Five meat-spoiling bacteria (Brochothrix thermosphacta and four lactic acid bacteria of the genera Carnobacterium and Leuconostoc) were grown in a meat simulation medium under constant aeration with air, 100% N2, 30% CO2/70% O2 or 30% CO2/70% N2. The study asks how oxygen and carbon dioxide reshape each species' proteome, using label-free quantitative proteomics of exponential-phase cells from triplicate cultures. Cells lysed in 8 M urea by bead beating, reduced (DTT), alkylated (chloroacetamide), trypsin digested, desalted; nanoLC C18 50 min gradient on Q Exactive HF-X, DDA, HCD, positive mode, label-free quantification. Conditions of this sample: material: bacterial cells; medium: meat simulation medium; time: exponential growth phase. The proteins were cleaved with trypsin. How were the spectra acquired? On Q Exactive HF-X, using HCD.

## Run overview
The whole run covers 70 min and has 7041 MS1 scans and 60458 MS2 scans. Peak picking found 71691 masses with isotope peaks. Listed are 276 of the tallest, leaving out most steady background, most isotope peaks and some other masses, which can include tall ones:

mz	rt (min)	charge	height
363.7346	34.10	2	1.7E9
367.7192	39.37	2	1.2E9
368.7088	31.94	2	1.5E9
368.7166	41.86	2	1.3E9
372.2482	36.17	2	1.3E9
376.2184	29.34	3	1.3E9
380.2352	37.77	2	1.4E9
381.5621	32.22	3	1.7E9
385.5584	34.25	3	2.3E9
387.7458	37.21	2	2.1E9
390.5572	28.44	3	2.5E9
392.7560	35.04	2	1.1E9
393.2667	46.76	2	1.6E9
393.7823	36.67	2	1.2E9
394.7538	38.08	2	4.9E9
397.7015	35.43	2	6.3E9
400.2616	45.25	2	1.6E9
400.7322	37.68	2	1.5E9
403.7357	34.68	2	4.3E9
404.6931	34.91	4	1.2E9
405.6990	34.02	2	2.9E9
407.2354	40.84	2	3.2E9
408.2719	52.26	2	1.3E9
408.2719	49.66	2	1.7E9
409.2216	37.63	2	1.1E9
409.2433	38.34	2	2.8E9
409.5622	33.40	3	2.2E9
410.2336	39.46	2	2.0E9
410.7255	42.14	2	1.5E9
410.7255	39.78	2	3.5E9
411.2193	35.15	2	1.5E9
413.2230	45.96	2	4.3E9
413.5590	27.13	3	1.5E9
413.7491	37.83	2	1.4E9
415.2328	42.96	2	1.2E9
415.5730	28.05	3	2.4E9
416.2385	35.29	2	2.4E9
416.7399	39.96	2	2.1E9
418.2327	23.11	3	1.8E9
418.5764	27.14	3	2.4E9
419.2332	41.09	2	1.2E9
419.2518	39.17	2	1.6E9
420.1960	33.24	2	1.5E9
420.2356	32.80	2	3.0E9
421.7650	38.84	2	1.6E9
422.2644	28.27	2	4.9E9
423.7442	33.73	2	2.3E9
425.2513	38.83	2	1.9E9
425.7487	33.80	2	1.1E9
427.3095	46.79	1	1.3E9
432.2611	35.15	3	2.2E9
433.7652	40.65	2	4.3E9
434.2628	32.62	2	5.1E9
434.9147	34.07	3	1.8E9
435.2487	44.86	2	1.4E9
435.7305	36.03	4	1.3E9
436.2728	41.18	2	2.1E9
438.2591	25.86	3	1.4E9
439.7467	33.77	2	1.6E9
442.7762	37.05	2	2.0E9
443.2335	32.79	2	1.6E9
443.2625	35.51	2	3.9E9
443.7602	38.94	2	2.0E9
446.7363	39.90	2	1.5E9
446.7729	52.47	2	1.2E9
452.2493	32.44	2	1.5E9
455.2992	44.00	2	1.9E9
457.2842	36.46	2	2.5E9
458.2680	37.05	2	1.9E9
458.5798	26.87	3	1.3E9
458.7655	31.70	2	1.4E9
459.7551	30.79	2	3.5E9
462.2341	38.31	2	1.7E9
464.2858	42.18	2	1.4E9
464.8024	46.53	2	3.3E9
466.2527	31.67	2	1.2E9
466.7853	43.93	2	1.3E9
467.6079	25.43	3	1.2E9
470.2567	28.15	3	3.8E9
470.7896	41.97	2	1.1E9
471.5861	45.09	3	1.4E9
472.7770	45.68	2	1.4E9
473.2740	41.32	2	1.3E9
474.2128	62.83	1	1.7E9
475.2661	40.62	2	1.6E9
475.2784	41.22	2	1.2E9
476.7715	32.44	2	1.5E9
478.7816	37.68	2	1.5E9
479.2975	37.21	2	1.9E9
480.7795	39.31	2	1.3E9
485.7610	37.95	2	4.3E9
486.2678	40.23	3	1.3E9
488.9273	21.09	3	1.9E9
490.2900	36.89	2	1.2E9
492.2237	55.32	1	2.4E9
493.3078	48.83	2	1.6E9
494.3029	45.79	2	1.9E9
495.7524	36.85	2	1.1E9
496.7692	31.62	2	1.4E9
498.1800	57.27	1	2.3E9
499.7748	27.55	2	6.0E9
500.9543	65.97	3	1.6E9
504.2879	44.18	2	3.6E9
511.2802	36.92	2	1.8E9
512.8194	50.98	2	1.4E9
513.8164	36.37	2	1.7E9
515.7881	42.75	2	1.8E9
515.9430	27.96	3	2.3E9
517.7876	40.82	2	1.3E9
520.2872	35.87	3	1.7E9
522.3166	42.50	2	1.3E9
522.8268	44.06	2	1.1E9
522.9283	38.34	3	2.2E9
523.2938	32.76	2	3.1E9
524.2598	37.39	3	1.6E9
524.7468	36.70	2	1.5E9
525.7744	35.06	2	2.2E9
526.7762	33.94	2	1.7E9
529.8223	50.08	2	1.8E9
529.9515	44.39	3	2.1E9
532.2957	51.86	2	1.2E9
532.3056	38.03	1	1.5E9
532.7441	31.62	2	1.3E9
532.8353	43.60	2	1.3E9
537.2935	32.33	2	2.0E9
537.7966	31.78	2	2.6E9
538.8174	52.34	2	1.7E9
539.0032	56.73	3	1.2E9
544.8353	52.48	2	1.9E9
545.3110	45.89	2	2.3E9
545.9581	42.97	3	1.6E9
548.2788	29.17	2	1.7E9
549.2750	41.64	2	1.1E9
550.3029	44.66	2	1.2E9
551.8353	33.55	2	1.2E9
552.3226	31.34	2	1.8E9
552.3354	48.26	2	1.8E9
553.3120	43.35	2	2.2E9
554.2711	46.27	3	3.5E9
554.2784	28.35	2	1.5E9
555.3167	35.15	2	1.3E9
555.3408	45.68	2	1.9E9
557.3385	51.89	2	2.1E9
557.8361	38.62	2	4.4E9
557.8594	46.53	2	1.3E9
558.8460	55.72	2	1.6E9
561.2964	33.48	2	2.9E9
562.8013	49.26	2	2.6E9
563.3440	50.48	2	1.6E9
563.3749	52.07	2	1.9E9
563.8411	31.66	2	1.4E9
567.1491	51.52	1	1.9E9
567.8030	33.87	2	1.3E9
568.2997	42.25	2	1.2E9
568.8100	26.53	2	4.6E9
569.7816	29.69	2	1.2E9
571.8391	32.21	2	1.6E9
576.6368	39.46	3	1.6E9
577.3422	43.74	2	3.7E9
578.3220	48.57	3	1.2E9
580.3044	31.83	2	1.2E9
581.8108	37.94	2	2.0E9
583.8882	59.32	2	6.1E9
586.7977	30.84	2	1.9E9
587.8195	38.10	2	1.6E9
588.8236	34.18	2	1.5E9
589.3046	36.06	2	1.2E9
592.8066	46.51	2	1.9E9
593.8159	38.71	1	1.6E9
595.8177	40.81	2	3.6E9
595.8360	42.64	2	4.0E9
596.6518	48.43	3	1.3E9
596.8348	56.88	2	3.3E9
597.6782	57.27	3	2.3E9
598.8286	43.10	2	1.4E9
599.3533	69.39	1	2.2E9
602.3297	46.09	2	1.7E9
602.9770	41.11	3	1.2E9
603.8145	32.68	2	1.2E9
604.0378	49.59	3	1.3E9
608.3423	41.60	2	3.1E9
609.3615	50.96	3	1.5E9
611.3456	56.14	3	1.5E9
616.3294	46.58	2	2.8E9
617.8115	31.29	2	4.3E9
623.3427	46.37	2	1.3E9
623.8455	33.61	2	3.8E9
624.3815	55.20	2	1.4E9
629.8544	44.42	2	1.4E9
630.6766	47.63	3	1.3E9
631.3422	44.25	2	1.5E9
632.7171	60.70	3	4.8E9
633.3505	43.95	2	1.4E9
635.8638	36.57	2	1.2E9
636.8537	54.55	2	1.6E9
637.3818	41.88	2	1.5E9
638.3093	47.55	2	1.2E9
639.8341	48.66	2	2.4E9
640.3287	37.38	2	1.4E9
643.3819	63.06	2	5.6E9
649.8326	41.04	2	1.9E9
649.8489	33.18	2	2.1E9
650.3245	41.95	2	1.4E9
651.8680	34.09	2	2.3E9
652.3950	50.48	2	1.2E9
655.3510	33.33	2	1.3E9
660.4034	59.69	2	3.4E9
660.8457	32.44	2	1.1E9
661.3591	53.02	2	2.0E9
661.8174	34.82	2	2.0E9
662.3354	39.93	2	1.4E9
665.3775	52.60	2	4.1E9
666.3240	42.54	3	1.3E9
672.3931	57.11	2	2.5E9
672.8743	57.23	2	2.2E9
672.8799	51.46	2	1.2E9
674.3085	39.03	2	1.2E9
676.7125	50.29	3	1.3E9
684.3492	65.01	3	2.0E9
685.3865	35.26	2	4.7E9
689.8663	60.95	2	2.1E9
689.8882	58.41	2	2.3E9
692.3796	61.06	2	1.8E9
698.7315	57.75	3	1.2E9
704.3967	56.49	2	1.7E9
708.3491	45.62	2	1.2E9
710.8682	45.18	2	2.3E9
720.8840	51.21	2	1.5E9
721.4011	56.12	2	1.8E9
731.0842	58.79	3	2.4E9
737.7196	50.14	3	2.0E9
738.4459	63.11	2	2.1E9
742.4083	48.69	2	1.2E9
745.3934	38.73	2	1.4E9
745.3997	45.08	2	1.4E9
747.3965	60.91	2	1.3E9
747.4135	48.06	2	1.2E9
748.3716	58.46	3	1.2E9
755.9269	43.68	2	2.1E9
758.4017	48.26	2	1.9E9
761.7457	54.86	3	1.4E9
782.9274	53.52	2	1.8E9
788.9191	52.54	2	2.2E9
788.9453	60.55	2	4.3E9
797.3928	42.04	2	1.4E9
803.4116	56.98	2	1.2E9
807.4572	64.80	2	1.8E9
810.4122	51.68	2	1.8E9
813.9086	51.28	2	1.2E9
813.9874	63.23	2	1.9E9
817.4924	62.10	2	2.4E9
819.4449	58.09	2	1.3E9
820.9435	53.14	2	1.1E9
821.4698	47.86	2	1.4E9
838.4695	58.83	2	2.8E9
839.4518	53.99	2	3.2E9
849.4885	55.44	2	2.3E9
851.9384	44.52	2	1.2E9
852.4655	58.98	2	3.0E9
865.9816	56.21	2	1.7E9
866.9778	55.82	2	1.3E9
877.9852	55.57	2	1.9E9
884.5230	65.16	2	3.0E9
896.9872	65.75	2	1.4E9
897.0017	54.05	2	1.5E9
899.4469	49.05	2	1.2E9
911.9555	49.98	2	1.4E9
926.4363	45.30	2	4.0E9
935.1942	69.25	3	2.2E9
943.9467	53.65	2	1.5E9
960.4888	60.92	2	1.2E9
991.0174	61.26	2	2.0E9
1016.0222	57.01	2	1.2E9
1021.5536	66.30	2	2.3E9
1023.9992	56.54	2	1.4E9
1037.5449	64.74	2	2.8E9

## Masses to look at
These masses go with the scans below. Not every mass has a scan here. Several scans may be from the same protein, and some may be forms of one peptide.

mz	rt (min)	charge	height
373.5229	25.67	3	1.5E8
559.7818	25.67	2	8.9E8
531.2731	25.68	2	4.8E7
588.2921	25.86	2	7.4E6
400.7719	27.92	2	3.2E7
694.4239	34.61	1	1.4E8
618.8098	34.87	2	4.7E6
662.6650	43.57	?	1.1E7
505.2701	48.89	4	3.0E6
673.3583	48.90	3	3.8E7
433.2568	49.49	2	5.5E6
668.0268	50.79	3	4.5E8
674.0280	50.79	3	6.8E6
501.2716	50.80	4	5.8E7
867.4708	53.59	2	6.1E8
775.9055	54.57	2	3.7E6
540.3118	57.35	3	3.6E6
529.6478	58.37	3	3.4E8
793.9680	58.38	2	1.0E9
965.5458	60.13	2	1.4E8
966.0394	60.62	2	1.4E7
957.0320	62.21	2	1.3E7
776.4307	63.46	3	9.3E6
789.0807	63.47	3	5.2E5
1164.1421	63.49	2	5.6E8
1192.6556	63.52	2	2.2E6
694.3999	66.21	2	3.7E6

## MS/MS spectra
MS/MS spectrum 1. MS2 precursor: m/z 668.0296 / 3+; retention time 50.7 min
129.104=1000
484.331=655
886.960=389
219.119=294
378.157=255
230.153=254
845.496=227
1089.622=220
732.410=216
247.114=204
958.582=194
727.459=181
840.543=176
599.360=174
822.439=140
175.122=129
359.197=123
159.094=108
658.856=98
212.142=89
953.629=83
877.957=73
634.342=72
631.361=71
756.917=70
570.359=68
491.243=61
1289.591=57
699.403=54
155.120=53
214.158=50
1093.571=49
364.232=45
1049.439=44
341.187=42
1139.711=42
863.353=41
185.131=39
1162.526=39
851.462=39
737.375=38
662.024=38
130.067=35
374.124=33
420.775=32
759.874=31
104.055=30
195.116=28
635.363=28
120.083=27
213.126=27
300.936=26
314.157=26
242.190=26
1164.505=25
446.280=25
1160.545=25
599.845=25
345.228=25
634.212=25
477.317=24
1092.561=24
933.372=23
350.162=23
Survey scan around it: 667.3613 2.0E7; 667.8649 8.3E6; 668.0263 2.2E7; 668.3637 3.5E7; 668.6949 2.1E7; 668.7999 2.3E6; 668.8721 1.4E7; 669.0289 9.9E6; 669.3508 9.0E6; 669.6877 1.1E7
Fragment ions: 484.331 [y4] | 886.960 [y14 2+] | 230.153 [b2] | 727.459 [y6] | 840.543 [y7] | 599.360 [y5] | 822.439 [y13 2+] | 175.122 [y1] | 359.197 [b3] | 159.094 [imm W] | 212.142 [b2-H2O] | 953.629 [y8] | 877.957 [y14-H2O 2+] | 634.342 [y15 3+] | 756.917 [y12 2+] | 570.359 [y9 2+] | 699.403 [y11 2+] | 364.232 [y6 2+] | 1049.439 [b8] | 341.187 [b3-H2O] | 1139.711 [y9] | 863.353 [b7] | 1162.526 [b9] | 662.024 [prec-H2O 3+] | 374.124 [int DEE] | 420.775 [y7 2+] | 759.874 [b12 2+] | 104.055 [imm M] | 213.126 [b2-NH3] | 242.190 [int LK] | 477.317 [y8 2+]
Call: TKEMDEEWLLKDPIVR [0.90]
Protein: Pyruvate dehydrogenase E1 component subunit alpha (pdhA, A0A1D2LH44)

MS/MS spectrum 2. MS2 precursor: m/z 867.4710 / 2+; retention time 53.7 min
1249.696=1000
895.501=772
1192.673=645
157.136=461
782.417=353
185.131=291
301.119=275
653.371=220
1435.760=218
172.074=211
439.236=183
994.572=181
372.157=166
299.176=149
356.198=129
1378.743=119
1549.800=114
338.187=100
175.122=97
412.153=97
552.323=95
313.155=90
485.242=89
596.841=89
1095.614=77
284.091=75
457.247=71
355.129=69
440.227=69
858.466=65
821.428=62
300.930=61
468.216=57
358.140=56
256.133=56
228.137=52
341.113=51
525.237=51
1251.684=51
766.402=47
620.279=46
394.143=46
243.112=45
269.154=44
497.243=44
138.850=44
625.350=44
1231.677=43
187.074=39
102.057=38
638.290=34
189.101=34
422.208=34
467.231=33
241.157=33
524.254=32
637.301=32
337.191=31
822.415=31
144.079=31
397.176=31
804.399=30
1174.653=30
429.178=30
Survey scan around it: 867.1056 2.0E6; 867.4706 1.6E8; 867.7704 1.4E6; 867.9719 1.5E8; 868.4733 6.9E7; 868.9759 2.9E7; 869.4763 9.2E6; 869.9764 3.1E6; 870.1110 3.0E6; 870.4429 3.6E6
Fragment ions: 1249.696 [y11] | 895.501 [y7] | 1192.673 [y10] | 157.136 [a2] | 782.417 [y6] | 185.131 [b2] | 301.119 [int NGE] | 653.371 [y5] | 1435.760 [y13] | 172.074 [int NG] | 439.236 [y3] | 994.572 [y8] | 299.176 [b3] | 356.198 [b4] | 1378.743 [y12] | 1549.800 [y14] | 338.187 [y2] | 175.122 [y1] | 552.323 [y4] | 485.242 [b5] | 596.841 [y10 2+] | 1095.614 [y9] | 457.247 [a5] | 858.466 [prec-H2O 2+] | 821.428 [b9-H2O] | 468.216 [b5-NH3] | 358.140 [int NGEG] | 256.133 [int GPT] | 228.137 [int IN] | 525.237 [b6-NH3] | 766.402 [y14-H2O 2+] | 625.350 [y11 2+] | 1231.677 [y11-H2O] | 187.074 [int GE] | 102.057 [imm E] | 422.208 [y3-NH3] | 467.231 [b5-H2O] | 524.254 [b6-H2O] | 822.415 [b9-NH3] | 144.079 [int NG-CO] | 1174.653 [y10-H2O]
Call: AINGEGPTVIETLTYR [0.99]
Protein: Pyruvate dehydrogenase E1 component subunit alpha (pdhA, A0A1D2LH44)

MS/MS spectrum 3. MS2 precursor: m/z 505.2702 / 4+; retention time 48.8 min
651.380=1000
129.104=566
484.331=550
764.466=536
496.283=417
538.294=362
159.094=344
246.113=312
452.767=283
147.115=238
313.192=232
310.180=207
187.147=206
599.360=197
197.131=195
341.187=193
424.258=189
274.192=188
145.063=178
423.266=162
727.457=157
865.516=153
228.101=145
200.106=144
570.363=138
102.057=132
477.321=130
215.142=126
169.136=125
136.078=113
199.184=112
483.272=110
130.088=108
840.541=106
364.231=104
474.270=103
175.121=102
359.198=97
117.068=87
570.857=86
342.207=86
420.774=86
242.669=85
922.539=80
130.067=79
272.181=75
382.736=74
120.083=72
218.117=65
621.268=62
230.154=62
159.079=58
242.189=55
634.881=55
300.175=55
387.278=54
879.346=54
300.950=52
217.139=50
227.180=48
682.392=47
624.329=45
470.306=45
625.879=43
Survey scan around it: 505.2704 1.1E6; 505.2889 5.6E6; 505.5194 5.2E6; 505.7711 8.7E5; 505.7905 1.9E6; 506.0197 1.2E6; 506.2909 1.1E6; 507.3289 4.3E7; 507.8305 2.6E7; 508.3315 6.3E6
Relative to scan 1, this peptide measures about 15.98 Da heavier. Shared peaks include scan 1's y4, y5, y6, y6 2+, y7, y7 2+, y8 2+ and y9 2+. Shifted by that mass: that scan's b7 to 879.346.
Fragment ions: 484.331 [y4] | 159.094 [imm W] | 599.360 [y5] | 341.187 [b3-H2O] | 274.192 [y2] | 727.457 [y6] | 570.363 [y9 2+] | 102.057 [imm E] | 477.321 [y8 2+] | 840.541 [y7] | 364.231 [y6 2+] | 175.121 [y1] | 359.198 [b3] | 420.774 [y7 2+] | 242.669 [y4 2+] | 621.268 [b5] | 230.154 [b2] | 634.881 [y10 2+] | 387.278 [y3] | 879.346 [b7] | 470.306 [int LLKD] | 625.879 [y10-H2O 2+]
Call: TKEM(ox)DEEWLLKDPIVR [0.99]
Protein: Pyruvate dehydrogenase E1 component subunit alpha (pdhA, A0A1D2LH44)
Probably mixed in: SGTLIDLYK (2+, m/z 505.29): 145.063 [b2] | 147.115 [y1] | 246.113 [b3] | 310.180 [y2] | 423.266 [y3] | 538.294 [y4] | 651.380 [y5] | 764.466 [y6] | 865.516 [y7] | 922.539 [y8]

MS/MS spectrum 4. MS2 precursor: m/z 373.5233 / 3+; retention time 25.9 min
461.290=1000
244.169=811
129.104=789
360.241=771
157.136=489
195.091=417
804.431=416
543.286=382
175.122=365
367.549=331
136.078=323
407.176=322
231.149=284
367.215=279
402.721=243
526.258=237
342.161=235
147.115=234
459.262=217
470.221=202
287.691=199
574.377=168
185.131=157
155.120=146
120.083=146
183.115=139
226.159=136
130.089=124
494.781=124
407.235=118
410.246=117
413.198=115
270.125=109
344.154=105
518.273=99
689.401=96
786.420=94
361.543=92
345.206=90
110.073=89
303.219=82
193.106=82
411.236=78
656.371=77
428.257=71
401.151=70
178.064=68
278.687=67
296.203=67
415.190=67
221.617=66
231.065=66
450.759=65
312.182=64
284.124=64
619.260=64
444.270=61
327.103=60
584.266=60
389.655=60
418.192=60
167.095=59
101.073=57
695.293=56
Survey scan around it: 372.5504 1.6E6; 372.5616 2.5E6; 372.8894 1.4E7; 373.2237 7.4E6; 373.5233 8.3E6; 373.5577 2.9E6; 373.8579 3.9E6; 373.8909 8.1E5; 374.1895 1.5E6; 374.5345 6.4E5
Fragment ions: 244.169 [y2] | 129.104 [y1-H2O] | 195.091 [b2] | 136.078 [imm Y] | 342.161 [b3] | 147.115 [y1] | 470.221 [b5] | 120.083 [imm F] | 226.159 [y2-H2O] | 130.089 [y1-NH3] | 407.235 [y3] | 413.198 [b4] | 518.273 [y4-NH3] | 110.073 [imm H] | 284.124 [b6-NH3 2+] | 584.266 [b6] | 167.095 [a2] | 101.073 [imm Q]
Call: GHFAGNQYPK [0.99]
Protein: Pyruvate dehydrogenase E1 component subunit alpha (pdhA, A0A1D2LH44)
Probably mixed in: KALNDLTGKR (3+, m/z 372.56): 175.122 [y1] | 303.219 [y2] | 360.241 [y3] | 461.290 [y4] | 574.377 [y5] | 689.401 [y6]

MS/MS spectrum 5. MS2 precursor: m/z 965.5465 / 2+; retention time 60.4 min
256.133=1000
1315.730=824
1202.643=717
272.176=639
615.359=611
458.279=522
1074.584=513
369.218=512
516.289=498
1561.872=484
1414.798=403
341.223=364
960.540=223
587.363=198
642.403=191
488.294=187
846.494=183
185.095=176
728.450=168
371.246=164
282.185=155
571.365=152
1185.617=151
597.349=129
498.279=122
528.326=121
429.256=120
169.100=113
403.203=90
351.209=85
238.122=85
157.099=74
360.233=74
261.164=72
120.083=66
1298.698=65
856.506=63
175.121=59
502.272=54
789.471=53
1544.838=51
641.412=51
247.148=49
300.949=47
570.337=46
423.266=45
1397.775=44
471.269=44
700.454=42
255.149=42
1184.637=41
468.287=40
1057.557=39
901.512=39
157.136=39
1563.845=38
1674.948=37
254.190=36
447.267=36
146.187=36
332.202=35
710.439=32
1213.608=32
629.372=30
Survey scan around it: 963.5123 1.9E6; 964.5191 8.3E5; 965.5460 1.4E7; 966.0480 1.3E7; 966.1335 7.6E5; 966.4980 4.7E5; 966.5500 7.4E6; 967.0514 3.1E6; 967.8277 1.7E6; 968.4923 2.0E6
Fragment ions: 256.133 [b3] | 1315.730 [y12] | 1202.643 [y11] | 272.176 [y2] | 615.359 [b6] | 458.279 [y4] | 1074.584 [y10] | 369.218 [b4] | 516.289 [b5] | 1561.872 [y14] | 1414.798 [y13] | 341.223 [a4] | 960.540 [y9] | 587.363 [a6] | 642.403 [y6] | 488.294 [a5] | 846.494 [y8] | 185.095 [b2] | 728.450 [b7] | 371.246 [y3] | 282.185 [int PAI] | 571.365 [y5] | 1185.617 [y11-NH3] | 597.349 [b6-H2O] | 498.279 [b5-H2O] | 528.326 [int PAIFV] | 429.256 [int PAIF] | 169.100 [int PA] | 351.209 [b4-H2O] | 238.122 [b3-H2O] | 157.099 [a2] | 360.233 [int IFV] | 261.164 [int IF] | 120.083 [imm F] | 1298.698 [y12-NH3] | 856.506 [b8] | 175.121 [y1] | 789.471 [y7] | 1544.838 [y14-NH3] | 641.412 [int PAIFVI] | 247.148 [int FV] | 1397.775 [y13-NH3] | 700.454 [a7] | 255.149 [y2-NH3] | 1184.637 [y11-H2O] | 1057.557 [y10-NH3] | 1674.948 [y15] | 332.202 [int AIF] | 710.439 [b7-H2O]
Call: SPAIFVIQNNGFAISVPR [0.99]
Protein: Pyruvate dehydrogenase E1 component subunit alpha (pdhA, A0A1D2LH44)

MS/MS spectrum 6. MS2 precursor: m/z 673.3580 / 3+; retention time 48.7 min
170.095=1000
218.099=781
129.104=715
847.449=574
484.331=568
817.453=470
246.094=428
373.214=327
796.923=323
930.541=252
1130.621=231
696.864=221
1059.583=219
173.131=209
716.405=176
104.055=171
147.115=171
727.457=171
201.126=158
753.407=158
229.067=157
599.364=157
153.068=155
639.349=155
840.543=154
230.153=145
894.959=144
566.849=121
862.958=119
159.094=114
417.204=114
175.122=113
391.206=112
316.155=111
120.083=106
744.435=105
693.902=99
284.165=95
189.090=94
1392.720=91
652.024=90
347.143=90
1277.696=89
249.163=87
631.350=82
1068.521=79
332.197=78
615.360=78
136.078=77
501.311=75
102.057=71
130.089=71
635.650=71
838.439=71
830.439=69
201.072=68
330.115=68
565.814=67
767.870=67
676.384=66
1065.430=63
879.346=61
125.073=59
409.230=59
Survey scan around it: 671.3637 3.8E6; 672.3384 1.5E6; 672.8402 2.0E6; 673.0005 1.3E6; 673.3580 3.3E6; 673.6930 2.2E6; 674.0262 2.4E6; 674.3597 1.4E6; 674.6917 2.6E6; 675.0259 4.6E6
The same neutral mass as scan 3, in a different charge state and at about the same time. Recurring here: that scan's b2, b7, y1, y4, y5, y6 and y7.
Fragment ions: 484.331 [y4] | 104.055 [imm M] | 727.457 [y6] | 599.364 [y5] | 840.543 [y7] | 230.153 [b2] | 894.959 [y14 2+] | 862.958 [y14-CH4SO 2+] | 159.094 [imm W] | 175.122 [y1] | 652.024 [prec-CH4SO 3+] | 102.057 [imm E] | 830.439 [y13 2+] | 767.870 [b12 2+] | 1065.430 [b8] | 879.346 [b7]
Call: TKEM(ox)DEEWLLKDPIVR [0.99]
Protein: Pyruvate dehydrogenase E1 component subunit alpha (pdhA, A0A1D2LH44)

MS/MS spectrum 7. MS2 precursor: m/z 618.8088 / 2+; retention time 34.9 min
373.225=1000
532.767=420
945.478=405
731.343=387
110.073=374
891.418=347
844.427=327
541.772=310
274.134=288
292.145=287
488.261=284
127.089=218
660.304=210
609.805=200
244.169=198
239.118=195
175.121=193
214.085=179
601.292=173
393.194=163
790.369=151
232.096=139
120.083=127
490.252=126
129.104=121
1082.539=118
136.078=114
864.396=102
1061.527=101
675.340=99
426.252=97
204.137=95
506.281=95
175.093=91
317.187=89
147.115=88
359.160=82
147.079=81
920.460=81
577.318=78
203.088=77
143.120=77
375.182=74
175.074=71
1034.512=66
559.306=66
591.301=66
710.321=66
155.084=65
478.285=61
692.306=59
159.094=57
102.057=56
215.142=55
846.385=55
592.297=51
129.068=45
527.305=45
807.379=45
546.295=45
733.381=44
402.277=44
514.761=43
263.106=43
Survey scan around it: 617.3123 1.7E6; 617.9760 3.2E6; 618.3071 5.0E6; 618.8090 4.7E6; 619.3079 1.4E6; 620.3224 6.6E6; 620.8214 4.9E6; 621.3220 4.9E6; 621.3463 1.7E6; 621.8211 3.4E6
Fragment ions: 373.225 [y3] | 532.767 [y10-H2O 2+] | 945.478 [y9] | 731.343 [y7] | 110.073 [imm H] | 844.427 [y8] | 541.772 [y10 2+] | 274.134 [b3-H2O] | 292.145 [b3] | 127.089 [a2] | 660.304 [y6] | 609.805 [prec-H2O 2+] | 239.118 [int HT] | 175.121 [y1] | 393.194 [b4] | 1082.539 [y10] | 864.396 [b9] | 506.281 [b5] | 577.318 [b6] | 559.306 [b6-H2O] | 155.084 [b2] | 478.285 [a5] | 215.142 [int TL] | 846.385 [b9-H2O] | 129.068 [int AG]
Call: GPHTLAGDDPTR [0.99]
Protein: Pyruvate dehydrogenase E1 component subunit alpha (pdhA, A0A1D2LH44)

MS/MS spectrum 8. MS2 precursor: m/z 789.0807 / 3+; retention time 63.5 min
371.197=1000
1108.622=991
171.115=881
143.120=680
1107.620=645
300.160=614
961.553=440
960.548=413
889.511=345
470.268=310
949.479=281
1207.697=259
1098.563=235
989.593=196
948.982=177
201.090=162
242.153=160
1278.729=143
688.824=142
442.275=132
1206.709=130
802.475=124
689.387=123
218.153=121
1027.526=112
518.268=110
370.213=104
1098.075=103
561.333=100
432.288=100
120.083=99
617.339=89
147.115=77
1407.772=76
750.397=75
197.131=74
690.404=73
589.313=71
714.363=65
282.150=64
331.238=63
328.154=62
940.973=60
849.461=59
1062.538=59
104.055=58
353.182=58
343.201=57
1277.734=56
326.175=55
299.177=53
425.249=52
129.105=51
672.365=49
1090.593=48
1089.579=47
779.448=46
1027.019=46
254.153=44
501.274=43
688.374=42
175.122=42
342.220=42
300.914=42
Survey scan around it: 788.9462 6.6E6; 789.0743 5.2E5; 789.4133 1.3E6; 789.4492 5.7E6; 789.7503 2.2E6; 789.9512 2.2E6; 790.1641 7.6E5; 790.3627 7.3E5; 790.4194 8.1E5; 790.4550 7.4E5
Fragment ions: 171.115 [b2] | 143.120 [a2] | 949.479 [y18 2+ 13C] | 989.593 [y9] | 948.982 [y18 2+] | 242.153 [b3] | 1027.526 [y20 2+ 13C] | 370.213 [b5] | 1098.075 [y22 2+] | 690.404 [y6-H2O] | 1062.538 [y21 2+] | 104.055 [imm M] | 326.175 [int DPL] | 299.177 [int VAAG] | 779.448 [y7] | 1027.019 [y20 2+] | 254.153 [int GVP] | 175.122 [y1] | 342.220 [a5]
Call: AVAAGVPGVVVDGMDPLAVYAVTR, carrying a calcium ion in place of two protons (+37.947 Da) at an undetermined site [0.40]
Protein: Pyruvate dehydrogenase E1 component subunit alpha (pdhA, A0A1D2LH44), if the peptide is right

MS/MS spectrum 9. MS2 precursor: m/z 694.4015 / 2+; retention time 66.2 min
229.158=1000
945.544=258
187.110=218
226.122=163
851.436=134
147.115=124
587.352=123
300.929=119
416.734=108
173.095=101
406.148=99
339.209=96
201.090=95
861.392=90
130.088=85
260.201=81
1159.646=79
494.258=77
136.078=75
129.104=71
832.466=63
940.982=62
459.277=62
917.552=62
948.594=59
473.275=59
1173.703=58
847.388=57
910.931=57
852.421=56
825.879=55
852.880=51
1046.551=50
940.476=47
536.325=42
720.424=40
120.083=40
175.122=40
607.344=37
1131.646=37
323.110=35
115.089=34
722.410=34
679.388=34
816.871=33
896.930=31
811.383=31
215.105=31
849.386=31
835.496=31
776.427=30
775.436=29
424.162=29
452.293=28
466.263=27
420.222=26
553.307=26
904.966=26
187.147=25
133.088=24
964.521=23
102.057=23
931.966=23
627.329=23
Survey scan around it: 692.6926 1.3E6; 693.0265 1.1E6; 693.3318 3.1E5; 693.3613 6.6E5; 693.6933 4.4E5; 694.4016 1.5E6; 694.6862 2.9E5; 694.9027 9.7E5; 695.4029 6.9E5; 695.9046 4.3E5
Fragment ions: 229.158 [y2] | 187.110 [a2] | 587.352 [y10 2+] | 339.209 [int PQL] | 1159.646 [b10] | 494.258 [int IWHG] | 1173.703 [y10] | 1046.551 [b9] | 536.325 [y5] | 1131.646 [a10] | 722.410 [y6] | 215.105 [b2] | 835.496 [y7] | 775.436 [int PQLIWH] | 452.293 [int PQLI] | 553.307 [b5]
Call: DVPQLIWHGLPL [0.99]
Protein: Pyruvate dehydrogenase E1 component subunit alpha (pdhA, A0A1D2LH44)

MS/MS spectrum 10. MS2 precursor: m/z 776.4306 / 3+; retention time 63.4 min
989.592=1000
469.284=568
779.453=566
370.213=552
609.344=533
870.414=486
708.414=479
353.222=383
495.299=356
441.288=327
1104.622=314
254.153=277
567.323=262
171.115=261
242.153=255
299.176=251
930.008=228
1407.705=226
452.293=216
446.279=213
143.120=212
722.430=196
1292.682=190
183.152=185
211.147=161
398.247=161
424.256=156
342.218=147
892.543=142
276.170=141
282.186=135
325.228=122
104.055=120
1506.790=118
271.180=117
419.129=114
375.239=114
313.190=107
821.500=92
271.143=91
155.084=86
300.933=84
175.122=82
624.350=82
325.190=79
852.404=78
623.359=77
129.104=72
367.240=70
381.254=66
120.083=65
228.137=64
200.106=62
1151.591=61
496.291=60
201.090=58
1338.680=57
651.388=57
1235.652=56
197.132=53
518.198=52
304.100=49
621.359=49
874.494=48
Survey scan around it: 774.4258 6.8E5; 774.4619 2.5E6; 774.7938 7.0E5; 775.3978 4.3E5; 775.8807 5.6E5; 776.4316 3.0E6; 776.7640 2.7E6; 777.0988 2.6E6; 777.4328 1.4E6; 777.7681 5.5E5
Fragment ions: 989.592 [y9] | 469.284 [b6] | 779.453 [y7] | 370.213 [b5] | 609.344 [y5] | 708.414 [y6] | 353.222 [int VPGV] | 495.299 [y9 2+] | 441.288 [a6] | 1104.622 [y10] | 254.153 [int GVP] | 567.323 [int PGVVVD] | 171.115 [b2] | 242.153 [b3] | 299.176 [int VAAG] | 930.008 [y18 2+] | 1407.705 [y13] | 452.293 [int PGVVV] | 446.279 [y4] | 143.120 [a2] | 722.430 [b9] | 1292.682 [y12] | 183.152 [int PL-CO] | 211.147 [int PL] | 342.218 [a5] | 892.543 [y8] | 276.170 [y2] | 282.186 [int PLA] | 104.055 [imm M] | 1506.790 [y14] | 419.129 [int DGMD] | 375.239 [y3] | 313.190 [b4] | 821.500 [b10] | 155.084 [int PG] | 175.122 [y1] | 325.190 [int AGVP] | 623.359 [b8] | 381.254 [int PLAV] | 228.137 [int AGV] | 200.106 [int AAG] | 1338.680 [b15] | 1235.652 [y11] | 197.132 [int VP] | 304.100 [int DGM]
Call: AVAAGVPGVVVDGMDPLAVYAVTR [0.99]
Protein: Pyruvate dehydrogenase E1 component subunit alpha (pdhA, A0A1D2LH44)

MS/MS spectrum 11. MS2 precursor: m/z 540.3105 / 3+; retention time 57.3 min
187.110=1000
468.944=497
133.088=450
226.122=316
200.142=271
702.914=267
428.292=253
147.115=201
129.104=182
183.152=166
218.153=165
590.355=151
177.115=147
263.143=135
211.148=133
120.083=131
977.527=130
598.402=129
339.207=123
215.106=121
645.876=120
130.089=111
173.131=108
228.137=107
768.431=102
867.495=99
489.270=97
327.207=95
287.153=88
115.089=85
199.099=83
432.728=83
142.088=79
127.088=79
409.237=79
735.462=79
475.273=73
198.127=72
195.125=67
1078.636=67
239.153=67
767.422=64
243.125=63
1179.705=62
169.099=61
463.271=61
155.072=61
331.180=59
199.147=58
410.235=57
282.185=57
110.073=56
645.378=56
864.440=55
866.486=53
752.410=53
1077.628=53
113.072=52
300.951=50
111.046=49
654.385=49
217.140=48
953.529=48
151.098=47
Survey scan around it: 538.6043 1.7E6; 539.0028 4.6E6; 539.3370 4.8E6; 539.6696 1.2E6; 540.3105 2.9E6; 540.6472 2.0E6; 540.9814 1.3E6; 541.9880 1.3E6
Relative to scan 9, the neutral mass is about 231.12 Da heavier. The peaks in common include that scan's b2. Shifted by that mass, divided by the ion's charge: scan 9's y6 to 953.529 (y8 here), y10 2+ to 702.914 (y12 2+ here).
Fragment ions: 187.110 [a2] | 468.944 [y12 3+] | 200.142 [y2-H2O] | 702.914 [y12 2+] | 428.292 [y4] | 147.115 [y1] | 129.104 [y1-H2O] | 218.153 [y2] | 590.355 [y10 2+] | 598.402 [y6] | 339.207 [int PQL] | 215.106 [b2] | 645.876 [y11-NH3 2+] | 130.089 [y1-NH3] | 735.462 [y7] | 1179.705 [y10] | 282.185 [int PLA] | 110.073 [imm H] | 654.385 [y11 2+] | 953.529 [y8]
Call: DVPQLIW(diox)HGLPLAK [0.90]
Protein: Pyruvate dehydrogenase E1 component subunit alpha (pdhA, A0A1D2LH44)

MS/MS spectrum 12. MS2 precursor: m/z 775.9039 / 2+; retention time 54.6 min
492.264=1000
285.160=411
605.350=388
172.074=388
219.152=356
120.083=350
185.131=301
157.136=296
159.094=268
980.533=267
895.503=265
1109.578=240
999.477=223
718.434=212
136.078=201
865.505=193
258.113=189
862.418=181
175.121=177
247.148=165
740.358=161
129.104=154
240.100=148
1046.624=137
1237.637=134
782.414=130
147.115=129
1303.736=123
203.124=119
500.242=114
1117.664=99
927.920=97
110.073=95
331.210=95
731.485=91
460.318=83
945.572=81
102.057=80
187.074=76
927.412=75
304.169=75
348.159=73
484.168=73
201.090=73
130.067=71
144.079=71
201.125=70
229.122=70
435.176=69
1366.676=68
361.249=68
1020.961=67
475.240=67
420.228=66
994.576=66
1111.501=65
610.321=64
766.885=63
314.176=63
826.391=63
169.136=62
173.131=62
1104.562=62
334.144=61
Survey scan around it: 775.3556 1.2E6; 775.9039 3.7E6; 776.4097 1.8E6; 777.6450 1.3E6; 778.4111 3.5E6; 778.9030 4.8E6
Fragment ions: 492.264 [y4] | 605.350 [y5] | 120.083 [imm F] | 185.131 [b2] | 157.136 [a2] | 980.533 [y8] | 1109.578 [y9] | 718.434 [y6] | 136.078 [imm Y] | 865.505 [y7] | 258.113 [int EQ] | 175.121 [y1] | 240.100 [int EQ-H2O] | 1237.637 [y10] | 500.242 [int LEQE] | 102.057 [imm E] | 1366.676 [y11] | 475.240 [y4-NH3] | 610.321 [y10-H2O 2+] | 314.176 [b3]
Call: ALEQEDFILPGYR [0.99]
Protein: Pyruvate dehydrogenase E1 component subunit alpha (pdhA, A0A1D2LH44)

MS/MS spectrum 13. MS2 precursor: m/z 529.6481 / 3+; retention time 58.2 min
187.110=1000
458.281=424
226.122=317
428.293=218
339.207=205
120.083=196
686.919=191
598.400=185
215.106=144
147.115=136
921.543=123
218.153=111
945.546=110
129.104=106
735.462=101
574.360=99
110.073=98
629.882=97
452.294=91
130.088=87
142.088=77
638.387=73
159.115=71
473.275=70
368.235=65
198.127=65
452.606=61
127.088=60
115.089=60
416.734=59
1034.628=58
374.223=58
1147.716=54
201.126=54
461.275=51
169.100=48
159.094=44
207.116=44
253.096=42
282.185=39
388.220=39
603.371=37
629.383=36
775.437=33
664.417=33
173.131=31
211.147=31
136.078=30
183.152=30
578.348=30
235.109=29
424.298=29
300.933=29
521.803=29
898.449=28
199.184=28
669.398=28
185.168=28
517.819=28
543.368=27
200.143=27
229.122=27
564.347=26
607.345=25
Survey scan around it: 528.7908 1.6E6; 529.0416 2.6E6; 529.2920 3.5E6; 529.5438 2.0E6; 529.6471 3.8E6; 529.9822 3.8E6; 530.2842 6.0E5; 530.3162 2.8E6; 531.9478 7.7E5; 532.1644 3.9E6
Against scan 11, the neutral mass is about 31.99 Da lighter. Recurring here: that scan's b2, y1, y2, y4, y6 and y7. Moved by the same mass, divided by the ion's charge: that scan's y8 to 921.543, y10 to 1147.716, y10 2+ to 574.360, y11 2+ to 638.387, y12 2+ to 686.919.
Fragment ions: 187.110 [a2] | 458.281 [y12 3+] | 226.122 [int PQ] | 428.293 [y4] | 339.207 [int PQL] | 686.919 [y12 2+] | 598.400 [y6] | 215.106 [b2] | 147.115 [y1] | 921.543 [y8] | 218.153 [y2] | 129.104 [y1-H2O] | 735.462 [y7] | 574.360 [y10 2+] | 110.073 [imm H] | 629.882 [y11-NH3 2+] | 452.294 [int PQLI] | 130.088 [y1-NH3] | 638.387 [y11 2+] | 368.235 [y7 2+] | 198.127 [int PQ-CO] | 1034.628 [y9] | 1147.716 [y10] | 201.126 [y2-NH3] | 461.275 [y8 2+] | 159.094 [imm W] | 282.185 [int PLA] | 775.437 [int PQLIWH] | 211.147 [int LP] | 183.152 [int LP-CO] | 517.819 [y9 2+] | 200.143 [y2-H2O]
Call: DVPQLIWHGLPLAK [0.99]
Protein: Pyruvate dehydrogenase E1 component subunit alpha (pdhA, A0A1D2LH44)

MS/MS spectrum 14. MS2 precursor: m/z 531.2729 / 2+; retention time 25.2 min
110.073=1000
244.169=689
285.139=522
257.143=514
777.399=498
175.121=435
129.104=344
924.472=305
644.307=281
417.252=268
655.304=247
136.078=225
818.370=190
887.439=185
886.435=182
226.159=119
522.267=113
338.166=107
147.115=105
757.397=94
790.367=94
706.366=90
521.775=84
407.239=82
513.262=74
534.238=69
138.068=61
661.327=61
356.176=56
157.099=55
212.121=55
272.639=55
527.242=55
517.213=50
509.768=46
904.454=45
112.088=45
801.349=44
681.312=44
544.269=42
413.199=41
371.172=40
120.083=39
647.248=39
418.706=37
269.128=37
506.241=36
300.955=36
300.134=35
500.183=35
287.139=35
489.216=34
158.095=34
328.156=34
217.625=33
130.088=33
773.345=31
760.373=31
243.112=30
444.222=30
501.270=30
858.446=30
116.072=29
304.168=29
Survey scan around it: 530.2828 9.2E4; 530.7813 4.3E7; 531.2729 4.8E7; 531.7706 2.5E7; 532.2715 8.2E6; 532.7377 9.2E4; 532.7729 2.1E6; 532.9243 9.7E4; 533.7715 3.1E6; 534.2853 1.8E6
Compared with scan 4, the neutral mass is about 57.02 Da lighter. Shared peaks include that scan's y1, y2 and y3. Moved by the same mass: scan 4's b3 to 285.139 (b2 here), b4 to 356.176 (b3 here), b5 to 413.199 (b4 here), b6 to 527.242 (b5 here).
Fragment ions: 110.073 [imm H] | 244.169 [y2] | 285.139 [b2] | 257.143 [a2] | 777.399 [y7] | 129.104 [y1-H2O] | 924.472 [y8] | 655.304 [b6] | 136.078 [imm Y] | 818.370 [b7] | 226.159 [y2-H2O] | 522.267 [prec-H2O 2+] | 338.166 [b3-H2O] | 147.115 [y1] | 706.366 [y6] | 407.239 [y3] | 356.176 [b3] | 527.242 [b5] | 801.349 [b7-NH3] | 413.199 [b4] | 371.172 [int AGNQ] | 120.083 [imm F] | 300.134 [int GNQ] | 328.156 [b6 2+] | 130.088 [y1-NH3] | 760.373 [y7-NH3] | 243.112 [int NQ]
Call: HFAGNQYPK [0.99]
Protein: Pyruvate dehydrogenase E1 component subunit alpha (pdhA, A0A1D2LH44)

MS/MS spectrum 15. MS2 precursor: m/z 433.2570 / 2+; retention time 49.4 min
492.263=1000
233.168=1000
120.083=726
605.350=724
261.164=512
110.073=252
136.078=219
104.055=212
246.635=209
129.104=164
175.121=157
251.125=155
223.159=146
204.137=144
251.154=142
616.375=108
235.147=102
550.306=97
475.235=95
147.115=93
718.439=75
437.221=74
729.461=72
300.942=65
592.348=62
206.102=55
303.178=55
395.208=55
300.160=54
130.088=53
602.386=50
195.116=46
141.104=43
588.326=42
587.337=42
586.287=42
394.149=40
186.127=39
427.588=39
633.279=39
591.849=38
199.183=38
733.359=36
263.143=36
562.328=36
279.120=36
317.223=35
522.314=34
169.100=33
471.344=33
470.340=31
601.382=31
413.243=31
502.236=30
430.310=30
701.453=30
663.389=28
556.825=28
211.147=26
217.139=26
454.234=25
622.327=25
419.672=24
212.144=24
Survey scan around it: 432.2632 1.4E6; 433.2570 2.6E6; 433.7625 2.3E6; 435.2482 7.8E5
Against scan 12, this peptide measures about 685.29 Da lighter. Shared peaks include scan 12's y1, y4, y5 and y6.
Fragment ions: 492.263 [y4] | 233.168 [a2] | 120.083 [imm F] | 605.350 [y5] | 261.164 [b2] | 136.078 [imm Y] | 246.635 [y4 2+] | 175.121 [y1] | 475.235 [y4-NH3] | 718.439 [y6] | 303.178 [y5 2+] | 395.208 [y3] | 588.326 [y5-NH3] | 211.147 [int LP]
Call: FILPGYR [0.90]; or FLLPGYR [0.05]
Mass alone cannot separate the I and L versions.
Protein: Pyruvate dehydrogenase E1 component subunit alpha (pdhA, A0A1D2LH44)

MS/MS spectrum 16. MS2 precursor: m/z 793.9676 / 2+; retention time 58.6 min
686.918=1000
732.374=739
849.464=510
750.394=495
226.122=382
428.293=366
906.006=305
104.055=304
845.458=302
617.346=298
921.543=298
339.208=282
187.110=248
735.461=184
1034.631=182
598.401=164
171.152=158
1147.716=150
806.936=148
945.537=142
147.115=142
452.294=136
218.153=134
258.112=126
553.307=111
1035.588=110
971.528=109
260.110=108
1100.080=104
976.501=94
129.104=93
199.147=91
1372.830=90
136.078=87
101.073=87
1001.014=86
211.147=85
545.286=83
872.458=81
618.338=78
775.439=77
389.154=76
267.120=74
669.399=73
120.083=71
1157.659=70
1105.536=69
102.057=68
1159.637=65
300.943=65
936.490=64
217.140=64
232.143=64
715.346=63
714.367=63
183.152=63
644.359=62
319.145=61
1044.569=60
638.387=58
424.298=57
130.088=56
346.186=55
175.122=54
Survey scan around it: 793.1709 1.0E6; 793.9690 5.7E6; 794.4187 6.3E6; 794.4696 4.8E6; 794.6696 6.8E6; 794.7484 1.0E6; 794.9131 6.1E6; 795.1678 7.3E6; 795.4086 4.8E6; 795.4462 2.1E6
The same neutral mass as scan 13, in a different charge state and at about the same time. Recurring here: scan 13's y4, y6, y7, y8, y9, y10, y11 2+ and y12 2+.
Fragment ions: 686.918 [y12 2+] | 428.293 [y4] | 921.543 [y8] | 339.208 [int PQL] | 187.110 [a2] | 735.461 [y7] | 1034.631 [y9] | 598.401 [y6] | 1147.716 [y10] | 147.115 [y1] | 452.294 [int PQLI] | 218.153 [y2] | 553.307 [b5] | 971.528 [b8-H2O] | 129.104 [y1-H2O] | 1372.830 [y12] | 101.073 [imm Q] | 775.439 [int PQLIWH] | 1159.637 [b10] | 638.387 [y11 2+] | 130.088 [y1-NH3]
Call: DVPQLIWHGLPLAK [0.99]
Protein: Pyruvate dehydrogenase E1 component subunit alpha (pdhA, A0A1D2LH44)
Probably mixed in: VVPIVHNRPIEDVNDIMQEMIDGTINGR (4+, m/z 794.42): 175.122 [y1] | 199.147 [b2] | 232.143 [y2] | 346.186 [y3] | 617.346 [y6] | 732.374 [y7] | 845.458 [y8] | 976.501 [y9]

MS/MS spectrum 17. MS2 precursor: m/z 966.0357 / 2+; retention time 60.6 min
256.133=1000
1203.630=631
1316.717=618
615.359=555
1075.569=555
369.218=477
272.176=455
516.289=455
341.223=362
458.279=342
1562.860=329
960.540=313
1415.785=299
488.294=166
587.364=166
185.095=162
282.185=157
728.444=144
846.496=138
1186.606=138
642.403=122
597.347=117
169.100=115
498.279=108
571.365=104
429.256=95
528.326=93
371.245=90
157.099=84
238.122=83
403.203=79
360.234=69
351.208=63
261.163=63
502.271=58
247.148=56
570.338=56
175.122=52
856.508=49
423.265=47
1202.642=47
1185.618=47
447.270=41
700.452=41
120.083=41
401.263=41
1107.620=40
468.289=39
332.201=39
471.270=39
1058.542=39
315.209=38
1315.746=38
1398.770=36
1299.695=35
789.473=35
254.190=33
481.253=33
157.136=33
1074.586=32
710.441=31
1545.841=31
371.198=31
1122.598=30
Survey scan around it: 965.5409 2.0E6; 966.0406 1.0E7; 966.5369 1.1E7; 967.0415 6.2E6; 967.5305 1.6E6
Compared with scan 5, this peptide measures about 0.98 Da heavier. The peaks in common include scan 5's y2, y3, y4, y5, y6, y7, y8 and y9. Shifted by that mass: scan 5's y10 to 1075.569, y11 to 1203.630, y12 to 1316.717, y13 to 1415.785, y14 to 1562.860.
Fragment ions: 256.133 [b3] | 1203.630 [y11] | 1316.717 [y12] | 615.359 [b6] | 1075.569 [y10] | 369.218 [b4] | 272.176 [y2] | 516.289 [b5] | 341.223 [a4] | 458.279 [y4] | 1562.860 [y14] | 960.540 [y9] | 1415.785 [y13] | 488.294 [a5] | 587.364 [a6] | 185.095 [b2] | 282.185 [int PAI] | 728.444 [b7] | 846.496 [y8] | 1186.606 [y11-NH3] | 642.403 [y6] | 597.347 [b6-H2O] | 169.100 [int PA] | 498.279 [b5-H2O] | 571.365 [y5] | 429.256 [int PAIF] | 528.326 [int PAIFV] | 371.245 [y3] | 157.099 [a2] | 238.122 [b3-H2O] | 360.234 [int IFV] | 351.208 [b4-H2O] | 261.163 [int IF] | 247.148 [int FV] | 175.122 [y1] | 856.508 [b8] | 1185.618 [y11-H2O] | 700.452 [a7] | 120.083 [imm F] | 332.201 [int AIF] | 1058.542 [y10-NH3] | 1398.770 [y13-NH3] | 1299.695 [y12-NH3] | 789.473 [y7] | 710.441 [b7-H2O] | 1545.841 [y14-NH3]
Call: SPAIFVIQN(deam)NGFAISVPR [0.95]; or SPAIFVIQNN(deam)GFAISVPR [0.05]
Too few site-determining ions to place the modification firmly.
Protein: Pyruvate dehydrogenase E1 component subunit alpha (pdhA, A0A1D2LH44)

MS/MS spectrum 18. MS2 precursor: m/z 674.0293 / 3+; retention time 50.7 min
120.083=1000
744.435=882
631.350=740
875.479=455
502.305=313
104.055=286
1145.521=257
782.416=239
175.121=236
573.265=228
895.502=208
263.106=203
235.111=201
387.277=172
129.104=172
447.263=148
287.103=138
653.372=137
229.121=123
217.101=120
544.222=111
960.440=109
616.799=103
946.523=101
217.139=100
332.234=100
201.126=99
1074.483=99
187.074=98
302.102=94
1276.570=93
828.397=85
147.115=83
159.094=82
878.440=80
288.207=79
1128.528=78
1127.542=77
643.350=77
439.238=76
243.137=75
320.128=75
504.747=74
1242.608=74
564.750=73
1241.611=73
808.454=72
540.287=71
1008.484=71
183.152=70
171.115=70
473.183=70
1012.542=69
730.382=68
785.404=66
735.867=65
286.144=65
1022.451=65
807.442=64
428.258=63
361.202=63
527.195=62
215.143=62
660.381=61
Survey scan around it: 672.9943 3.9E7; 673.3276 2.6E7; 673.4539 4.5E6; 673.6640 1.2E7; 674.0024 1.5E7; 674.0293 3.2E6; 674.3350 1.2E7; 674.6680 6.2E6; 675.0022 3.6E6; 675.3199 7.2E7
Compared with scan 2, this peptide measures about 286.14 Da heavier. Recurring here: that scan's y1, y3, y5, y6 and y7.
Fragment ions: 782.416 [y6] | 175.121 [y1] | 895.502 [y7] | 653.372 [y5] | 828.397 [b8] | 439.238 [y3] | 504.747 [b10-H2O 2+] | 1008.484 [b10-H2O]
Call: ERAIN(deam)GEGPTVIETLTYR [0.80]
Protein: Pyruvate dehydrogenase E1 component subunit alpha (pdhA, A0A1D2LH44), if the peptide is right

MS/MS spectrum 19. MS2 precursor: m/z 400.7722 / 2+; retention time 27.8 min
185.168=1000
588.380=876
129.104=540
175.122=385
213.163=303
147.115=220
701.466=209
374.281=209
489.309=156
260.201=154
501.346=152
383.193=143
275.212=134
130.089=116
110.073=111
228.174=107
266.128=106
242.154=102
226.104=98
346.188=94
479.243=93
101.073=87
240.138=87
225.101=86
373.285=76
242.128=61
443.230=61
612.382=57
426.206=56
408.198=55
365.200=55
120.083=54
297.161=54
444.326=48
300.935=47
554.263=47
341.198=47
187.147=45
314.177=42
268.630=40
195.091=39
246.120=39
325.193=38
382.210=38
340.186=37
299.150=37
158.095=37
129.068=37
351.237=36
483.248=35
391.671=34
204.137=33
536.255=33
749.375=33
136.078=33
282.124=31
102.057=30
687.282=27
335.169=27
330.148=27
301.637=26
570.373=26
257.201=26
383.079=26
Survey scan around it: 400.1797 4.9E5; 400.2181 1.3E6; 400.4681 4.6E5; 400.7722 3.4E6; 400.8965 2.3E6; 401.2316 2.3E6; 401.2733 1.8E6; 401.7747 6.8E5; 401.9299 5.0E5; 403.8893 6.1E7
Fragment ions: 185.168 [a2] | 588.380 [y5] | 129.104 [y1-H2O] | 213.163 [b2] | 147.115 [y1] | 701.466 [y6] | 374.281 [y3] | 489.309 [y4] | 275.212 [y2] | 130.089 [y1-NH3] | 228.174 [int VK] | 314.177 [int VDV] | 351.237 [y6 2+] | 570.373 [y5-H2O] | 257.201 [y2-H2O]
Call: VIVDVKK [0.99]
Protein: Pyruvate dehydrogenase E1 component subunit alpha (pdhA, A0A1D2LH44)

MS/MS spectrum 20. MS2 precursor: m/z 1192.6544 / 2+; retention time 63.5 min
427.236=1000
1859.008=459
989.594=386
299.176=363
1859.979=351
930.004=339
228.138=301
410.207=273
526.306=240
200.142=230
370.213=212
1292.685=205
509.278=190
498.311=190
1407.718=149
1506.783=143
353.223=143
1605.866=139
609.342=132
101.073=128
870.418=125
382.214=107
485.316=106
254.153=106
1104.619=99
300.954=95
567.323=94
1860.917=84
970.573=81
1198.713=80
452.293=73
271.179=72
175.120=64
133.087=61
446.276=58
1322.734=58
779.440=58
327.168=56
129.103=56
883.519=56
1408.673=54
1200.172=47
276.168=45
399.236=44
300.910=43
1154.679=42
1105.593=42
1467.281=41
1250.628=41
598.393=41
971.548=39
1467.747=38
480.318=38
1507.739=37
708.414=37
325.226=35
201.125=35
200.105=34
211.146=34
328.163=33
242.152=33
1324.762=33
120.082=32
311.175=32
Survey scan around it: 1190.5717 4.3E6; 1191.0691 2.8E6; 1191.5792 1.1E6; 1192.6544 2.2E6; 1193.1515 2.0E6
Compared with scan 10, the neutral mass is about 57.02 Da heavier. Shared peaks include scan 10's y5, y6, y9, y10, y12, y13, y14 and y18 2+. Moved by the same mass: scan 10's b2 to 228.138, b3 to 299.176, b4 to 370.213, b5 to 427.236, b6 to 526.306.
Fragment ions: 427.236 [b5] | 1859.008 [y18] | 989.594 [y9] | 299.176 [b3] | 930.004 [y18 2+] | 228.138 [b2] | 526.306 [b6] | 200.142 [a2] | 370.213 [b4] | 1292.685 [y12] | 498.311 [a6] | 1407.718 [y13] | 1506.783 [y14] | 353.223 [int VPGV] | 1605.866 [b17] | 609.342 [y5] | 101.073 [a1] | 254.153 [int GVP] | 1104.619 [y10] | 567.323 [int PGVVVD] | 452.293 [int PGVVV] | 271.179 [a3] | 175.120 [y1] | 446.276 [y4] | 276.168 [y2] | 708.414 [y6] | 201.125 [int VT] | 200.105 [int AAG] | 211.146 [int PL] | 242.152 [int VAA] | 311.175 [int GVPG]
Call: (cam)-AVAAGVPGVVVDGMDPLAVYAVTR [0.75]
Protein: Pyruvate dehydrogenase E1 component subunit alpha (pdhA, A0A1D2LH44), if the peptide is right

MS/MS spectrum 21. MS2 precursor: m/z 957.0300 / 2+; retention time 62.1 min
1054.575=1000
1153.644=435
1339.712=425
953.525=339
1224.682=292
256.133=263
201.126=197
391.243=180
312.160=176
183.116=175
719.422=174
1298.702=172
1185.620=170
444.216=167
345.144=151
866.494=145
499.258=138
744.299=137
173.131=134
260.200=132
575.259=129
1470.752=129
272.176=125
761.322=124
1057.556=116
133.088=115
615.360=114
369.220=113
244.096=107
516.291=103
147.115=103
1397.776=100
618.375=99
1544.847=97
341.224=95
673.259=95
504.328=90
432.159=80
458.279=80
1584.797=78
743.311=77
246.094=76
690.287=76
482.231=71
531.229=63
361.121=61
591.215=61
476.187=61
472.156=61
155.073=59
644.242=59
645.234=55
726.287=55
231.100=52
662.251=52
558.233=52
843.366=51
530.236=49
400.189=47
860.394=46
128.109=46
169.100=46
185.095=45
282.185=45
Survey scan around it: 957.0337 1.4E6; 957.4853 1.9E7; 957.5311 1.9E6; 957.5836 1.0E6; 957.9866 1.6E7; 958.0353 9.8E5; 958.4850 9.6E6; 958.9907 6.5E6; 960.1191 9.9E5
Fragment ions: 953.525 [b9] | 256.133 [b3] | 1298.702 [y12] | 1185.620 [y11] | 272.176 [y2] | 1057.556 [y10] | 615.360 [b6] | 369.220 [b4] | 516.291 [b5] | 1397.776 [y13] | 1544.847 [y14] | 341.224 [a4] | 458.279 [y4] | 185.095 [b2] | 282.185 [int PAI]
Call: SPAIFVIQN(-nh3)NGFAISVPR [0.35]; or SPAIFVIQNN(-nh3)GFAISVPR [0.30]; or SPAIFVIQ(-nh3)NNGFAISVPR [0.05]
Too few site-determining ions to place the modification firmly.
Protein: Pyruvate dehydrogenase E1 component subunit alpha (pdhA, A0A1D2LH44), if the peptide is right

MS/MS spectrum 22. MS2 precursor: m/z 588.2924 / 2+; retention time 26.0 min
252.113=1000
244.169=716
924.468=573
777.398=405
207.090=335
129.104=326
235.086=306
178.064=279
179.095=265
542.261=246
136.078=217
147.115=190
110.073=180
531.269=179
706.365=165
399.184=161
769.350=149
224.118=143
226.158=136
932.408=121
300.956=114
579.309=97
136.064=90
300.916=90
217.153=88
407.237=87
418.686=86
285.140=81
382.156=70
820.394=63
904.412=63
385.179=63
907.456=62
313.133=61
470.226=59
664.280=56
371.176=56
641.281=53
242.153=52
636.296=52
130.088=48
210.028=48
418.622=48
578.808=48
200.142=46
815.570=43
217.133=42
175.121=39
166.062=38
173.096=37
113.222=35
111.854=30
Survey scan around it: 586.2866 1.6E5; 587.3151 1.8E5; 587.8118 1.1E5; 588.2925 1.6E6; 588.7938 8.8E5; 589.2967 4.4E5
Compared with scan 4, this peptide measures about 57.02 Da heavier. The peaks in common include scan 4's y1, y2 and y3. Moved by the same mass: that scan's b2 to 252.113, b3 to 399.184, b4 to 470.226, b6 to 641.281.
Fragment ions: 252.113 [b2] | 244.169 [y2] | 924.468 [y8] | 777.398 [y7] | 129.104 [y1-H2O] | 136.078 [imm Y] | 147.115 [y1] | 110.073 [imm H] | 531.269 [y9 2+] | 706.365 [y6] | 399.184 [b3] | 769.350 [b7] | 224.118 [a2] | 226.158 [y2-H2O] | 932.408 [b8] | 407.237 [y3] | 285.140 [int HF] | 385.179 [b7 2+] | 907.456 [y8-NH3] | 470.226 [b4] | 371.176 [int AGNQ] | 641.281 [b6] | 130.088 [y1-NH3]
Call: (cam)-GHFAGNQYPK [0.75]; or GH(cam)FAGNQYPK [0.10]
Too few site-determining ions to place the modification firmly.
Protein: Pyruvate dehydrogenase E1 component subunit alpha (pdhA, A0A1D2LH44)

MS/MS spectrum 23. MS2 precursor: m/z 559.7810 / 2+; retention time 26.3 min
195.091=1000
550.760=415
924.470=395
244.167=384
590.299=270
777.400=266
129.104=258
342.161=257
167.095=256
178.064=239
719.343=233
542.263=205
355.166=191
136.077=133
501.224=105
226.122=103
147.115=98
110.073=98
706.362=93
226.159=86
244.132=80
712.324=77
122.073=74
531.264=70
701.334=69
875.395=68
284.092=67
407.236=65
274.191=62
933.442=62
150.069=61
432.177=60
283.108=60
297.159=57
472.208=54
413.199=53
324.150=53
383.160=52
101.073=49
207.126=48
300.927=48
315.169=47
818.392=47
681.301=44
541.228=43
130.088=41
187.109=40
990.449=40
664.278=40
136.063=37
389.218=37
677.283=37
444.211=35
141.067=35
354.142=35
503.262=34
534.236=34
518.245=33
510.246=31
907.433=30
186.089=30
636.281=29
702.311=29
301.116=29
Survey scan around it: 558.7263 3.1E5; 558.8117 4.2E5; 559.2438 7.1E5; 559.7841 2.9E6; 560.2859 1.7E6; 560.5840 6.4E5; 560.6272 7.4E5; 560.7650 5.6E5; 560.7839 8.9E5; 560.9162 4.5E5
Same neutral mass as scan 4, in a different charge state and at about the same time. Recurring here: that scan's b2, b3, b4, y1, y2 and y3.
Fragment ions: 195.091 [b2] | 924.470 [y8] | 244.167 [y2] | 777.400 [y7] | 129.104 [y1-H2O] | 342.161 [b3] | 167.095 [a2] | 136.077 [imm Y] | 147.115 [y1] | 110.073 [imm H] | 706.362 [y6] | 226.159 [y2-H2O] | 712.324 [b7] | 531.264 [y9 2+] | 875.395 [b8] | 407.236 [y3] | 413.199 [b4] | 324.150 [b3-H2O] | 101.073 [imm Q] | 130.088 [y1-NH3]
Call: GHFAGNQYPK [0.99]
Protein: Pyruvate dehydrogenase E1 component subunit alpha (pdhA, A0A1D2LH44)

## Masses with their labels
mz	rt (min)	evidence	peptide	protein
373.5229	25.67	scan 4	GHFAGNQYPK	pdhA
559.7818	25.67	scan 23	GHFAGNQYPK	pdhA
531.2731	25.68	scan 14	HFAGNQYPK	pdhA
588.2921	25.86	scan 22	(cam)-GHFAGNQYPK (site uncertain)	pdhA
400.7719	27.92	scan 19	VIVDVKK	pdhA
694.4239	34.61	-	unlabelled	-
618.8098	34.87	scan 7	GPHTLAGDDPTR	pdhA
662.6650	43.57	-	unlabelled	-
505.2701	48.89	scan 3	TKEM(ox)DEEWLLKDPIVR	pdhA
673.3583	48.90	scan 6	TKEM(ox)DEEWLLKDPIVR	pdhA
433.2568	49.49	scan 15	FILPGYR	pdhA
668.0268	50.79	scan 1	TKEMDEEWLLKDPIVR	pdhA
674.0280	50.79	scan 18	ERAIN(deam)GEGPTVIETLTYR (uncertain)	pdhA, if the peptide is right
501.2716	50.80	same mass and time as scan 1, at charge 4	TKEMDEEWLLKDPIVR	pdhA
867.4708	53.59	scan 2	AINGEGPTVIETLTYR	pdhA
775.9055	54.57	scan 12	ALEQEDFILPGYR	pdhA
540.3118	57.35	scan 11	DVPQLIW(diox)HGLPLAK	pdhA
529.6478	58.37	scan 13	DVPQLIWHGLPLAK	pdhA
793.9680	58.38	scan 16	DVPQLIWHGLPLAK	pdhA
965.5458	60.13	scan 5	SPAIFVIQNNGFAISVPR	pdhA
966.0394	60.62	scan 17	SPAIFVIQN(deam)NGFAISVPR (site uncertain)	pdhA
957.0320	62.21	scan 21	SPAIFVIQN(-nh3)NGFAISVPR (only a guess)	pdhA, if the peptide is right
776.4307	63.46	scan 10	AVAAGVPGVVVDGMDPLAVYAVTR	pdhA
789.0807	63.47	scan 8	AVAAGVPGVVVDGMDPLAVYAVTR, carrying a calcium ion in place of two protons (+37.947 Da) at an undetermined site (only a guess)	pdhA, if the peptide is right
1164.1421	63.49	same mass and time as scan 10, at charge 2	AVAAGVPGVVVDGMDPLAVYAVTR	pdhA
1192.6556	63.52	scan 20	(cam)-AVAAGVPGVVVDGMDPLAVYAVTR (uncertain)	pdhA, if the peptide is right
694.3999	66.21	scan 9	DVPQLIWHGLPL	pdhA

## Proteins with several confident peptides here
- Scans 1, 2, 3, 4, 5, 6, 7, 9, 10, 11, 12, 13, 14, 15, 16, 17, 19, 22 and 23: 12 peptides of Pyruvate dehydrogenase E1 component subunit alpha (pdhA, A0A1D2LH44). These scans cover residues 8-14, 94-120, 127-136, 196-213, 226-249, 255-270, 272-283 and 286-301 of its 371 residues. Scans 8, 18, 20 and 21 may belong here too.